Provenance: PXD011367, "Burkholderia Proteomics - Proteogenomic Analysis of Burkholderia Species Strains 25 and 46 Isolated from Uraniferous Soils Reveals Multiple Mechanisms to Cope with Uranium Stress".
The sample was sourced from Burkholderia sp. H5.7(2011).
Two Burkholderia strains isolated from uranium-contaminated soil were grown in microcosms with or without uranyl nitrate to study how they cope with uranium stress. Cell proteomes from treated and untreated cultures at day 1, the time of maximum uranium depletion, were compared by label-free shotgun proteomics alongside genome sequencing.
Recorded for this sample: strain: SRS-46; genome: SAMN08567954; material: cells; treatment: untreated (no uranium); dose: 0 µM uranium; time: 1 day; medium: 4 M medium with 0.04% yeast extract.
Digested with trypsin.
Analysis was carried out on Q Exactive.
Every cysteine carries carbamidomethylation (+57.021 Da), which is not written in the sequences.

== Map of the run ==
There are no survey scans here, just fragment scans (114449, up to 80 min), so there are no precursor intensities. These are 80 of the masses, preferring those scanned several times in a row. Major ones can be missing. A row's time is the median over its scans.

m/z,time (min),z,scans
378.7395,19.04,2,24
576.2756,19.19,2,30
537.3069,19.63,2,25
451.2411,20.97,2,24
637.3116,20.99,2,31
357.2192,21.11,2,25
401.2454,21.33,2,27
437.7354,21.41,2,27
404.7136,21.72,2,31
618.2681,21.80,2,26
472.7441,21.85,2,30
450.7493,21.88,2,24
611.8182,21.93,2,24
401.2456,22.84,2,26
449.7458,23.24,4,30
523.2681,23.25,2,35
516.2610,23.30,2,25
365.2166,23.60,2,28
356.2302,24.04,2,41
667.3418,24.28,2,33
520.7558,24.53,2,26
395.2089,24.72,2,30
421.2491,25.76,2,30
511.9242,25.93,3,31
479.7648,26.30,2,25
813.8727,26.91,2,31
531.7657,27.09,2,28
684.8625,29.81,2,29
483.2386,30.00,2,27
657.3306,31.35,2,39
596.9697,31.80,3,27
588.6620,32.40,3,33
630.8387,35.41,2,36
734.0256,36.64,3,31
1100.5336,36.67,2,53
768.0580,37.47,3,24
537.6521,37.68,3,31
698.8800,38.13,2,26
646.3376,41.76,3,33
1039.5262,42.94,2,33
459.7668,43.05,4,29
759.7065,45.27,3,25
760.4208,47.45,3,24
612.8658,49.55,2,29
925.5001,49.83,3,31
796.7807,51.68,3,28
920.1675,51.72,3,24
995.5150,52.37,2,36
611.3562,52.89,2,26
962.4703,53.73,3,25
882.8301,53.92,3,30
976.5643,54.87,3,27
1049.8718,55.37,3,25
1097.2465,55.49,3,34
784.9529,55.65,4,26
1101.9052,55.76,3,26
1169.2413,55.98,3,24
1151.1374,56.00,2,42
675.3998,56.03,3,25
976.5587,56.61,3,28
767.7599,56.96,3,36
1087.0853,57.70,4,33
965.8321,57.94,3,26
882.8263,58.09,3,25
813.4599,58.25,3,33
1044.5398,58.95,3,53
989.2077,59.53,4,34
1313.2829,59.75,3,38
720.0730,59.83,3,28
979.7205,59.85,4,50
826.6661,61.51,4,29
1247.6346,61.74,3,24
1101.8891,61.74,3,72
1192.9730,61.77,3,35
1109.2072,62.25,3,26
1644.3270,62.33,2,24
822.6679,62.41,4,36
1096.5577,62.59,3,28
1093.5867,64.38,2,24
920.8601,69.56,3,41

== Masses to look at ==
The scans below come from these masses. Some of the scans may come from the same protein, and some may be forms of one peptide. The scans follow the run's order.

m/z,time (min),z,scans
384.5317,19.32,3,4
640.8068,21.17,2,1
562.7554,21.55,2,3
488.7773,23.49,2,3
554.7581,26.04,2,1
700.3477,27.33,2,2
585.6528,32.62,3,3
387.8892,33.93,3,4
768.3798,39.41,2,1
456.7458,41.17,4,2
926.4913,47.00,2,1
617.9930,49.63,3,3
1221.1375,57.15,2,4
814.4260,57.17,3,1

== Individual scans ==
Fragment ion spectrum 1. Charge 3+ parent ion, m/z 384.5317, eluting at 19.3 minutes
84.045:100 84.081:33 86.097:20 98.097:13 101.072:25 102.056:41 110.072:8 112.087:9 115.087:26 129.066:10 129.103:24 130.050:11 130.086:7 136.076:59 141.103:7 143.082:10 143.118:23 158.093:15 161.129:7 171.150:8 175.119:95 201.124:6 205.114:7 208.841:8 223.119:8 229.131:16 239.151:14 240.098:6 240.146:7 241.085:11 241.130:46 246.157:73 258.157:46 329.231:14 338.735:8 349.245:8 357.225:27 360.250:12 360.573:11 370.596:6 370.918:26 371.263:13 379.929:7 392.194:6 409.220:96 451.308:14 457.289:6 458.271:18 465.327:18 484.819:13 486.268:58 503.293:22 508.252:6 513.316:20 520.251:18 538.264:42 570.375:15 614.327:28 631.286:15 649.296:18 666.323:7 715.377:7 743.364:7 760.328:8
Proposed peptide: TRVEQEYAR, very high
Source protein: Alcohol dehydrogenase (WJ33_11230, A0A118HIH5, Burkholderia ubonensis)
Peak assignments:
  84.045 Imm-E-H2O
  101.072 Imm-Q
  102.056 Imm-E
  112.087 Imm-R-NH3
  136.076 Imm-Y
  158.093 y1-NH3
  175.119 y1
  205.114 y3²⁺
  229.131 y2-NH3
  240.146 b2-H2O
  241.130 b2-NH3
  246.157 y2
  258.157 b2
  329.231 a3
  357.225 b3
  392.194 y3-NH3
  409.220 y3
  458.271 a4
  486.268 b4
  520.251 y4-H2O
  538.264 y4
  614.327 b5
  649.296 y5-NH3
  666.323 y5
  715.377 a6
  743.364 b6

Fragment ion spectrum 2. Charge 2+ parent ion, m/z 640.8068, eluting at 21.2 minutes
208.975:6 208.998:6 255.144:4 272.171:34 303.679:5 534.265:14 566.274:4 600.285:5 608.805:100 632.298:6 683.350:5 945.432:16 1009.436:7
Proposed peptide: RVYDQM(ox)AEPR, low
Source protein: NADH-quinone oxidoreductase subunit B (nuoB, A0A1Z3YSH3, Burkholderia cepacia), if the peptide is right
Peak assignments:
  255.144 y2-NH3
  272.171 y2
  534.265 b4
  608.805 precursor-CH4SO²⁺
  632.298 precursor-NH3²⁺
  683.350 y6-CH4SO
  1009.436 b8

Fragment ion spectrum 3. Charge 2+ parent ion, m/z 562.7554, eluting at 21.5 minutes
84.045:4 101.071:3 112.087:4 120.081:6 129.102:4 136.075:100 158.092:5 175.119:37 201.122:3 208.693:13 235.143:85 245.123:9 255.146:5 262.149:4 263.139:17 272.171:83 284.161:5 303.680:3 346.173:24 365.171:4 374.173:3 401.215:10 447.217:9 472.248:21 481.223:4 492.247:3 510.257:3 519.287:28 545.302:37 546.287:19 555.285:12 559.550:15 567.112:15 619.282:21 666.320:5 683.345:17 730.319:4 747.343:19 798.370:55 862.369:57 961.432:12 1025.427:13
Proposed peptide: VYDQM(ox)AEPR, very high
Source protein: NADH-quinone oxidoreductase subunit B (nuoB, A0A1Z3YSH3, Burkholderia cepacia)
Peak assignments:
  84.045 Imm-E-H2O
  101.071 Imm-Q
  112.087 Imm-R-NH3
  136.075 Imm-Y
  158.092 y1-NH3
  175.119 y1
  235.143 a2
  255.146 y2-NH3
  263.139 b2
  272.171 y2
  365.171 y6-H2O²⁺
  374.173 y6²⁺
  401.215 y3
  472.248 y4
  555.285 y5-CH4SO
  619.282 y5
  683.345 y6-CH4SO
  730.319 y6-NH3
  747.343 y6
  798.370 y7-CH4SO
  862.369 y7
  961.432 y8-CH4SO
  1025.427 y8

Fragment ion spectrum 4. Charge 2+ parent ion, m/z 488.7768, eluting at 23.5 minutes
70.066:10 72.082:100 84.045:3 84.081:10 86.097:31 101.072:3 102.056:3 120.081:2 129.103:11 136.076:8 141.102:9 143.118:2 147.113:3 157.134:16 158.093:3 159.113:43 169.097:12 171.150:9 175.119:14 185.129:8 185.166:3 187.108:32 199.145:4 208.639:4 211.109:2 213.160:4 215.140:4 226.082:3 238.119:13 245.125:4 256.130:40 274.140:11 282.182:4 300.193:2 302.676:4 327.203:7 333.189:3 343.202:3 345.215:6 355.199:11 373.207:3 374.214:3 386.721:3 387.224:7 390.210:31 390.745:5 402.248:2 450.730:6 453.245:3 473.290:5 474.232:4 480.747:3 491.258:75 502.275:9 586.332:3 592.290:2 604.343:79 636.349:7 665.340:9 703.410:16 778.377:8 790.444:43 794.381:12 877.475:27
Proposed peptide: VSSVITGASR, very high
Source protein: Alcohol dehydrogenase (WJ33_11230, A0A118HIH5, Burkholderia ubonensis)
Peak assignments:
  72.082 Imm-V
  86.097 Imm-L/I
  158.093 y1-NH3
  159.113 a2
  169.097 b2-H2O
  175.119 y1
  185.166 int VI-CO
  187.108 b2
  213.160 int VI
  215.140 int IT
  245.125 y2-NH3
  256.130 b3-H2O
  274.140 b3
  282.182 int SVI-H2O
  300.193 int SVI
  302.676 y6²⁺
  333.189 y3
  343.202 y7-H2O²⁺
  345.215 a4
  355.199 b4-H2O
  373.207 b4
  386.721 y8-H2O²⁺
  387.224 int SSVI
  390.210 y4
  474.232 y5-NH3
  491.258 y5
  586.332 y6-H2O
  604.343 y6
  703.410 y7
  790.444 y8
  877.475 y9
Likely co-fragmented peptide: AIEYGAAGAR (2+), giving b2 185.129, y4 374.214, y6 502.275, y7 665.340, y8 794.381

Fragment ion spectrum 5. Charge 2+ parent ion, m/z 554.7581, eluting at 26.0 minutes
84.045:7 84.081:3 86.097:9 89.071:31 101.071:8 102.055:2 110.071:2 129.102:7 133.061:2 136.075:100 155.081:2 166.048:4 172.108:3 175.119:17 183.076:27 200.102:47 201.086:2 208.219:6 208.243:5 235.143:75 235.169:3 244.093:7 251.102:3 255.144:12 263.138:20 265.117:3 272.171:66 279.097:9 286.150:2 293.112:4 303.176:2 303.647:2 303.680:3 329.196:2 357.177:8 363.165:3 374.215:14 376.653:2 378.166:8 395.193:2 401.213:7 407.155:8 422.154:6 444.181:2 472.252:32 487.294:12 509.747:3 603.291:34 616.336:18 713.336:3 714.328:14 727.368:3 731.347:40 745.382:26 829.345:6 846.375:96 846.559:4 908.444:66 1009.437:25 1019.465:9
Relative to scan 3, the neutral mass is about 15.99 Da lighter. Shared peaks include scan 3's b2, y1, y2, y3 and y4. Moved by the same mass: scan 3's y5 to 603.291, y6 to 731.347, y7 to 846.375, y8 to 1009.437.
Proposed peptide: VYDQMAEPR, very high
Source protein: NADH-quinone oxidoreductase subunit B (nuoB, A0A1Z3YSH3, Burkholderia cepacia)
Peak assignments:
  84.045 Imm-E-H2O
  101.071 Imm-Q
  102.055 Imm-E
  136.075 Imm-Y
  175.119 y1
  183.076 int AE-H2O
  201.086 int AE
  235.143 a2
  244.093 int DQ
  251.102 int YD-CO
  255.144 y2-NH3
  263.138 b2
  272.171 y2
  279.097 int YD
  357.177 y6-H2O²⁺
  378.166 b3
  401.213 y3
  407.155 int YDQ
  472.252 y4
  603.291 y5
  713.336 y6-H2O
  714.328 y6-NH3
  731.347 y6
  829.345 y7-NH3
  846.375 y7
  1009.437 y8
Likely co-fragmented peptide: AQYEEIAQR (2+), giving b2 200.102, y2 303.176, b3 363.165, y3 374.215, y4 487.294, y5 616.336, y6 745.382, y7 908.444

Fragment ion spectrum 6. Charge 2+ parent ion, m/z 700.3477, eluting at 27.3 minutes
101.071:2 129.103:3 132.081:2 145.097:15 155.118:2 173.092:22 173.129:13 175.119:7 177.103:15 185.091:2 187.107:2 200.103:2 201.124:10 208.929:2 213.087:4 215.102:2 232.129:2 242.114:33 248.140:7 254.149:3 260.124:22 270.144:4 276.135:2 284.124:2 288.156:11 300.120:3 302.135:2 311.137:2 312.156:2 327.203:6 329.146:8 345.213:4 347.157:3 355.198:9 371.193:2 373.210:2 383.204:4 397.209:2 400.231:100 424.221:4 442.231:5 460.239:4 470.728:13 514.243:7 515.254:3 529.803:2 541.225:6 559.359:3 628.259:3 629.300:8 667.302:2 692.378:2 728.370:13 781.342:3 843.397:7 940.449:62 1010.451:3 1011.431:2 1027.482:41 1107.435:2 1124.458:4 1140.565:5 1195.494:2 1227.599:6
Proposed peptide: TASISPDVNDPGAR, very high
Source protein: Methionine synthase (metH_1, A0AAE8T4F7, Burkholderia cepacia)
Peak assignments:
  145.097 a2
  173.092 b2
  173.129 int SI-CO
  175.119 y1
  185.091 int SP
  187.107 int DV-CO
  201.124 int SI
  213.087 int PD
  215.102 int DV
  232.129 a3
  242.114 b3-H2O
  260.124 b3
  270.144 int SIS-H2O
  288.156 int SIS
  300.120 int SPD
  312.156 int PDV
  329.146 int DVN
  345.213 a4
  355.198 b4-H2O
  373.210 b4
  383.204 y4-NH3
  400.231 y4
  442.231 b5-H2O
  460.239 b5
  470.728 y9²⁺
  514.243 y10²⁺
  515.254 y5
  541.225 int PDVND
  629.300 y6
  728.370 y7
  843.397 y8
  940.449 y9
  1010.451 y10-NH3
  1027.482 y10
  1140.565 y11
  1227.599 y12

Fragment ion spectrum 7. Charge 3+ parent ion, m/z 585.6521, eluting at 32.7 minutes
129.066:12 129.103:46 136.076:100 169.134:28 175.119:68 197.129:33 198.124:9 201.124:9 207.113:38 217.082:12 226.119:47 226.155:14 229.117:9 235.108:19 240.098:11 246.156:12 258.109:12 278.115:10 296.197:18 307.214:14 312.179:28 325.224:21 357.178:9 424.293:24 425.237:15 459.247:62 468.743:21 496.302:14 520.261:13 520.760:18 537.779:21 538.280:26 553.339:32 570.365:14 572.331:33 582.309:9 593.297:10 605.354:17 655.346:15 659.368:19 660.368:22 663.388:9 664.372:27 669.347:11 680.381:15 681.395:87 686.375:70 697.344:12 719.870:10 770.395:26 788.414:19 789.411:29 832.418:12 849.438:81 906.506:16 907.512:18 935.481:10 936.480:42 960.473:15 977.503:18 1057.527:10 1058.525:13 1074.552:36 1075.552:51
Proposed peptide: KPVVEQPQYNLFHR, very high
Source protein: Alcohol dehydrogenase (WJ33_11230, A0A118HIH5, Burkholderia ubonensis)
Peak assignments:
  136.076 Imm-Y
  169.134 int PV-CO
  175.119 y1
  197.129 int PV
  198.124 int QP-CO
  201.124 int VE-CO
  226.119 int QP
  226.155 b2
  229.117 int VE
  240.098 int EQ-H2O
  258.109 int EQ
  278.115 int YN
  296.197 int PVV
  307.214 b3-H2O
  312.179 y2
  325.224 b3
  357.178 int VEQ
  424.293 b4
  459.247 y3
  537.779 y8²⁺
  538.280 y8²⁺+i
  553.339 b5
  572.331 y4
  593.297 y9-NH3²⁺
  663.388 b6-H2O
  664.372 b6-NH3
  669.347 y5-NH3
  681.395 b6
  686.375 y5
  832.418 y6-NH3
  849.438 y6
  906.506 b8
  907.512 b8+i
  960.473 y7-NH3
  977.503 y7
  1057.527 y8-NH3
  1058.525 y8-NH3+i
  1074.552 y8

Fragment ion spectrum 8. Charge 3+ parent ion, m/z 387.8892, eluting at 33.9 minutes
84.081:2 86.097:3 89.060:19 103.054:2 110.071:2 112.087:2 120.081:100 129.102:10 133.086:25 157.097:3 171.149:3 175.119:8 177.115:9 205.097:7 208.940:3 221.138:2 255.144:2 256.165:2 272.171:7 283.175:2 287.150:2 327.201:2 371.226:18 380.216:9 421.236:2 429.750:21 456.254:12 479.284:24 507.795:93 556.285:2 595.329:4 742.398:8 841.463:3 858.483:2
Proposed peptide: FGVVFRPSPR, very high
Source protein: NADH-quinone oxidoreductase subunit B (nuoB, A0A1Z3YSH3, Burkholderia cepacia)
Peak assignments:
  112.087 Imm-R-NH3
  120.081 Imm-F
  129.102 int GV-CO
  157.097 int GV
  175.119 y1
  205.097 b2
  255.144 y2-NH3
  256.165 int GVV
  272.171 y2
  380.216 y6²⁺
  421.236 y7-NH3²⁺
  429.750 y7²⁺
  456.254 y4
  479.284 y8²⁺
  507.795 y9²⁺
  595.329 y5-NH3
  742.398 y6-NH3
  841.463 y7-NH3

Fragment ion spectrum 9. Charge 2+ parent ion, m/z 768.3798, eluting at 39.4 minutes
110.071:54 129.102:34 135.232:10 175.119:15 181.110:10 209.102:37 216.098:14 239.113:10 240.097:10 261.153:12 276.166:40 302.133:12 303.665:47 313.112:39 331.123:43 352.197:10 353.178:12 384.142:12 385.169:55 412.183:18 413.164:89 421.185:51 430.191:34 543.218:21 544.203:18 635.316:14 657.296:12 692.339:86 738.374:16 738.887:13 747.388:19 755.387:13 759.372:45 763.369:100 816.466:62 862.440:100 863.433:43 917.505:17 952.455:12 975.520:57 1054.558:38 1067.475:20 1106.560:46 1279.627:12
Proposed peptide: QSDVMIVAGTLCNK, very high
Source protein: NADH-quinone oxidoreductase subunit B (nuoB, A0A1Z3YSH3, Burkholderia cepacia)
Peak assignments:
  129.102 y1-H2O
  216.098 b2
  261.153 y2
  302.133 int SDV
  313.112 b3-H2O
  331.123 b3
  412.183 b4-H2O
  413.164 b4-NH3
  421.185 y3
  430.191 b4
  543.218 b5-H2O
  544.203 b5-NH3
  635.316 y5
  657.296 b6-NH3
  692.339 y6
  755.387 b7-H2O
  759.372 precursor-H2O²⁺
  763.369 y7
  862.440 y8
  975.520 y9
  1106.560 y10

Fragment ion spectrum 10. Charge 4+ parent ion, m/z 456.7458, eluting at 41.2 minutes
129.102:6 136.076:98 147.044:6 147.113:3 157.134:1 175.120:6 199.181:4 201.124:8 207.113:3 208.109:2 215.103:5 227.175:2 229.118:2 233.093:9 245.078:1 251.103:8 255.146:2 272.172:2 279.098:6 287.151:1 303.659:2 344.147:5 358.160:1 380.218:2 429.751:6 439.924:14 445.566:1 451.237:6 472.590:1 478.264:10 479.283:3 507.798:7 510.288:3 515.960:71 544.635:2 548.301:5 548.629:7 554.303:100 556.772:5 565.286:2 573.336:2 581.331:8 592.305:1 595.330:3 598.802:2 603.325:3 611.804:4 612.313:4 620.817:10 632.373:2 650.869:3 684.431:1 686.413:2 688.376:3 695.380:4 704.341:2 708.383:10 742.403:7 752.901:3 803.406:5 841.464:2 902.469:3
Compared with scan 8, this peptide measures about 662.31 Da heavier. Recurring here: that scan's y1, y2, y6²⁺, y7²⁺, y8²⁺ and y9²⁺.
Proposed peptide: YDLDRFGVVFRPSPR, very high
Source protein: NADH-quinone oxidoreductase subunit B (nuoB, A0A1Z3YSH3, Burkholderia cepacia)
Peak assignments:
  136.076 Imm-Y
  175.120 y1
  201.124 int DL-CO
  229.118 int DL
  251.103 a2
  255.146 y2-NH3
  272.172 y2
  279.098 b2
  344.147 int DLD
  380.218 y6²⁺
  429.751 y7²⁺
  439.924 y11³⁺
  478.264 y12³⁺
  479.283 y8²⁺
  507.798 y9²⁺
  515.960 y13³⁺
  554.303 y14³⁺
  581.331 y10²⁺
  595.330 y5-NH3
  650.869 y11-NH3²⁺
  708.383 y12-NH3²⁺
  742.403 y6-NH3
  841.464 y7-NH3

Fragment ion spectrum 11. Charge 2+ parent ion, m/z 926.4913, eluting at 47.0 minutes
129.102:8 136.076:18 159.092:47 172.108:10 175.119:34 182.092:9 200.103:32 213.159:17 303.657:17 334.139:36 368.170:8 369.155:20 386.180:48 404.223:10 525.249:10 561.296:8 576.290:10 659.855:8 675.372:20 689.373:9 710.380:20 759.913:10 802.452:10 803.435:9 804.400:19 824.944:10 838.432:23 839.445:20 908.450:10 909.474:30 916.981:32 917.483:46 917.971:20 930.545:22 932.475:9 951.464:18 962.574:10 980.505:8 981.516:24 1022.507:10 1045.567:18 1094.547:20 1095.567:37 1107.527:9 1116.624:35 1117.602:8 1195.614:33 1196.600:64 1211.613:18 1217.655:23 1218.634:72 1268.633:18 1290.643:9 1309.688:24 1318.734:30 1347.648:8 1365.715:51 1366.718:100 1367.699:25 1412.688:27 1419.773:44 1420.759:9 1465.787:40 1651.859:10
Proposed peptide: EGFVTTTADKLINWTR, very high
Source protein: NADH-quinone oxidoreductase subunit B (nuoB, A0A1Z3YSH3, Burkholderia cepacia)
Peak assignments:
  159.092 Imm-W
  175.119 y1
  334.139 b3
  576.290 y4
  659.855 y11²⁺
  689.373 y5
  710.380 y12²⁺
  759.913 y13²⁺
  802.452 y6
  824.944 y14-NH3²⁺
  917.483 precursor-H2O²⁺
  917.971 precursor-NH3²⁺
  930.545 y7
  1045.567 y8
  1116.624 y9
  1217.655 y10
  1318.734 y11
  1419.773 y12

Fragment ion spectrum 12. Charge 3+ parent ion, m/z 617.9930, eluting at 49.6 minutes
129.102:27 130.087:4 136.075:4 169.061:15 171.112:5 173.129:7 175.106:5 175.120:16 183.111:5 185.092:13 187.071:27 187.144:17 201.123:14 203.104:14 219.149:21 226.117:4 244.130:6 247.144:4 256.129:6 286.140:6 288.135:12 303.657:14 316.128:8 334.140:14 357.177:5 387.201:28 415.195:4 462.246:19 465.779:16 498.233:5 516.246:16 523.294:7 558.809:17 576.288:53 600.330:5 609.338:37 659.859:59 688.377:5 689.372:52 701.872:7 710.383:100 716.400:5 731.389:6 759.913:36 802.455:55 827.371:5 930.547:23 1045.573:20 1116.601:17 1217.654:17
Same neutral mass as scan 11, at another charge, but 3 min later. The peaks in common include scan 11's y6, y7, y8, y9, y10, y11²⁺, y12²⁺ and y13²⁺.
Proposed peptide: EGFVTTTADKLINWTR, very high
Source protein: NADH-quinone oxidoreductase subunit B (nuoB, A0A1Z3YSH3, Burkholderia cepacia)
Peak assignments:
  169.061 b2-H2O
  173.129 int VT-CO
  175.106 int TT-CO
  175.120 y1
  183.111 int VT-H2O
  185.092 int TT-H2O
  187.071 b2
  201.123 int VT
  203.104 int TT
  219.149 int FV-CO
  244.130 int DK
  247.144 int FV
  288.135 int WT
  316.128 b3-H2O
  334.140 b3
  415.195 b4-H2O
  462.246 y3
  465.779 y7²⁺
  516.246 b5-H2O
  523.294 y8²⁺
  558.809 y9²⁺
  576.288 y4
  600.330 y10-H2O²⁺
  609.338 y10²⁺
  659.859 y11²⁺
  689.372 y5
  701.872 y12-NH3²⁺
  710.383 y12²⁺
  759.913 y13²⁺
  802.455 y6
  930.547 y7
  1045.573 y8
  1116.601 y9
  1217.654 y10

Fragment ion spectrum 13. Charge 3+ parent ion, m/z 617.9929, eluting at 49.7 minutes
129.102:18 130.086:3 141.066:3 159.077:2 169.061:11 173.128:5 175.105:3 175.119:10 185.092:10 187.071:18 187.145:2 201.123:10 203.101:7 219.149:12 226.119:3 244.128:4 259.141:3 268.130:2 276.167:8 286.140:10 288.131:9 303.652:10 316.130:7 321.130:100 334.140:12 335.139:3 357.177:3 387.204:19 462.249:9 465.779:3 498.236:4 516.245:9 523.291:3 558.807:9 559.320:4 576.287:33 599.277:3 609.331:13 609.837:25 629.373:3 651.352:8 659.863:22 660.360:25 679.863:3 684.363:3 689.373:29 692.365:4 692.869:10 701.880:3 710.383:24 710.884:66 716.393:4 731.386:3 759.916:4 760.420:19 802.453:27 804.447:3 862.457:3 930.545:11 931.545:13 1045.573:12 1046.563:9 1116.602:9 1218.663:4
Same precursor as scan 12 and at about the same time. Shared peaks include that scan's y8, y8²⁺, y9, y9²⁺, y10²⁺, y11²⁺, y12²⁺ and y13²⁺.
Proposed peptide: EGFVTTTADKLINWTR, very high
Source protein: NADH-quinone oxidoreductase subunit B (nuoB, A0A1Z3YSH3, Burkholderia cepacia)
Peak assignments:
  159.077 a2
  169.061 b2-H2O
  173.128 int VT-CO
  175.119 y1
  185.092 int TT-H2O
  187.071 b2
  201.123 int VT
  203.101 int TT
  244.128 int DK
  259.141 y2-NH3
  276.167 y2
  288.131 int WT
  316.130 b3-H2O
  334.140 b3
  462.249 y3
  465.779 y7²⁺
  516.245 b5-H2O
  523.291 y8²⁺
  558.807 y9²⁺
  576.287 y4
  609.331 y10²⁺
  651.352 y11-NH3²⁺
  659.863 y11²⁺
  660.360 y11²⁺+i
  689.373 y5
  701.880 y12-NH3²⁺
  710.383 y12²⁺
  759.916 y13²⁺
  802.453 y6
  930.545 y7
  931.545 y7+i
  1045.573 y8
  1116.602 y9

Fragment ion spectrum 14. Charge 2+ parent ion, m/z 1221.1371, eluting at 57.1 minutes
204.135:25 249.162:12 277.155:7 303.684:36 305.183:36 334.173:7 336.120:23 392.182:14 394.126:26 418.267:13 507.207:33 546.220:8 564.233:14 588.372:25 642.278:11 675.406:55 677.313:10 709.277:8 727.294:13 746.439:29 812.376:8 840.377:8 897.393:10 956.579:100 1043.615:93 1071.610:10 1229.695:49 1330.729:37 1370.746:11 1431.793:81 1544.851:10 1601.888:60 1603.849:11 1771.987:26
Proposed peptide: LYDDYGLGLTTWSPLASGLLTGK, very high
Source protein: Alcohol dehydrogenase (WJ33_11230, A0A118HIH5, Burkholderia ubonensis)
Peak assignments:
  204.135 y2
  249.162 a2
  277.155 b2
  305.183 y3
  336.120 int DYG
  392.182 b3
  394.126 int YDD
  418.267 y4
  507.207 b4
  588.372 y6
  675.406 y7
  709.277 b6-H2O
  727.294 b6
  746.439 y8
  840.377 b7
  897.393 b8
  956.579 y10
  1043.615 y11
  1229.695 y12
  1330.729 y13
  1431.793 y14
  1544.851 y15
  1601.888 y16
  1771.987 y18

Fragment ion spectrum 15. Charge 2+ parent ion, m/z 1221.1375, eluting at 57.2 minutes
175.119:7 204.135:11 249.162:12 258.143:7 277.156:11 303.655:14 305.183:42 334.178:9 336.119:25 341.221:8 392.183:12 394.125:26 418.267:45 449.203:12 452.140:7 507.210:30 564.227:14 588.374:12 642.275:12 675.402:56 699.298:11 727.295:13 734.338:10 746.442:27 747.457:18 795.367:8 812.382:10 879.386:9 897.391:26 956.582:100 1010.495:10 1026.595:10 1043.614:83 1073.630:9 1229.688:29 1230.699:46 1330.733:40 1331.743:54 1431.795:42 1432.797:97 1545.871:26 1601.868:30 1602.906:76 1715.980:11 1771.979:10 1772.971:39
The same precursor as scan 14 and at about the same time. Shared peaks include that scan's y6, y7, y8, y10, y11, y12, y13 and y14.
Proposed peptide: LYDDYGLGLTTWSPLASGLLTGK, very high
Source protein: Alcohol dehydrogenase (WJ33_11230, A0A118HIH5, Burkholderia ubonensis)
Peak assignments:
  204.135 y2
  249.162 a2
  258.143 int SGL
  277.156 b2
  305.183 y3
  334.178 int YGL
  336.119 int DYG
  341.221 int GLGL
  392.183 b3
  394.125 int YDD
  418.267 y4
  449.203 int DYGL
  507.210 b4
  588.374 y6
  675.402 y7
  699.298 a6
  727.295 b6
  746.442 y8
  879.386 b8-H2O
  956.582 y10
  1010.495 b9
  1026.595 y11-NH3
  1043.614 y11
  1229.688 y12
  1330.733 y13
  1331.743 y13+i
  1431.795 y14

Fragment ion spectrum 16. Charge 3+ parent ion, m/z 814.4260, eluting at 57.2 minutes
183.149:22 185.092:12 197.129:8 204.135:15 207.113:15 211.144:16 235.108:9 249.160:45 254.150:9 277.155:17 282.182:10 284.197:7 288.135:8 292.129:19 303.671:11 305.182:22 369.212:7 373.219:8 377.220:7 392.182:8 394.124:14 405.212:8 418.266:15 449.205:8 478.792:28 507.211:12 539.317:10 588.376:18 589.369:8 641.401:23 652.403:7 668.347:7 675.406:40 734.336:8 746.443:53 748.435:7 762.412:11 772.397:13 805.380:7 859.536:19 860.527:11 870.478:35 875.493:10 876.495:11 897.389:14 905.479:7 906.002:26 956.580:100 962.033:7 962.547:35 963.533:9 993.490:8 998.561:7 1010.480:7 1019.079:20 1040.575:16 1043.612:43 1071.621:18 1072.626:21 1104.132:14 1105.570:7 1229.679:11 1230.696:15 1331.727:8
The same neutral mass as scan 14, in a different charge state and at about the same time. Shared peaks include that scan's y3, y4, y6, y7, y8, y10, y11 and y12.
Proposed peptide: LYDDYGLGLTTWSPLASGLLTGK, very high
Source protein: Alcohol dehydrogenase (WJ33_11230, A0A118HIH5, Burkholderia ubonensis)
Peak assignments:
  183.149 int PL-CO
  185.092 int SP
  204.135 y2
  211.144 int PL
  249.160 a2
  277.155 b2
  282.182 int PLA
  284.197 int LGL
  288.135 int TW
  305.182 y3
  369.212 int SPLA
  392.182 b3
  394.124 int YDD
  418.266 y4
  449.205 int DYGL
  478.792 y10²⁺
  507.211 b4
  539.317 int PLASGL
  588.376 y6
  675.406 y7
  746.443 y8
  859.536 y9
  956.580 y10
  1010.480 b9
  1043.612 y11
  1229.679 y12

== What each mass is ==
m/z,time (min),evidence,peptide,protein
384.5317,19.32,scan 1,TRVEQEYAR,Alcohol dehydrogenase (A0A118HIH5)
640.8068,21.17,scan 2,RVYDQM(ox)AEPR (uncertain),"nuoB, if the peptide is right"
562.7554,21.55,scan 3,VYDQM(ox)AEPR,nuoB
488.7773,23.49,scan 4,VSSVITGASR,Alcohol dehydrogenase (A0A118HIH5)
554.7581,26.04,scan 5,VYDQMAEPR,nuoB
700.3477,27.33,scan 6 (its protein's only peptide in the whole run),TASISPDVNDPGAR,Methionine synthase (A0AAE8T4F7) (rests on one peptide)
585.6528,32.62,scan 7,KPVVEQPQYNLFHR,Alcohol dehydrogenase (A0A118HIH5)
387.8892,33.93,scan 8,FGVVFRPSPR,nuoB
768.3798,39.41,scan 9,QSDVMIVAGTLCNK,nuoB
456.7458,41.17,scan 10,YDLDRFGVVFRPSPR,nuoB
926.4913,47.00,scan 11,EGFVTTTADKLINWTR,nuoB
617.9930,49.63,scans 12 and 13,EGFVTTTADKLINWTR,nuoB
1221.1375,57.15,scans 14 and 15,LYDDYGLGLTTWSPLASGLLTGK,Alcohol dehydrogenase (A0A118HIH5)
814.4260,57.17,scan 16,LYDDYGLGLTTWSPLASGLLTGK,Alcohol dehydrogenase (A0A118HIH5)

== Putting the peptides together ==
- Scans 1, 4, 7, 14, 15 and 16: 4 peptides of Alcohol dehydrogenase (WJ33_11230, A0A118HIH5, Burkholderia ubonensis). These scans cover residues 175-220 and 280-289 of its 323 residues.
- Scans 3, 5, 8, 9, 10, 11, 12 and 13: 5 peptides of NADH-quinone oxidoreductase subunit B (nuoB, A0A1Z3YSH3, Burkholderia cepacia). These scans cover residues 23-38, 64-92 and 100-108 of its 173 residues. Scan 2 may belong here too.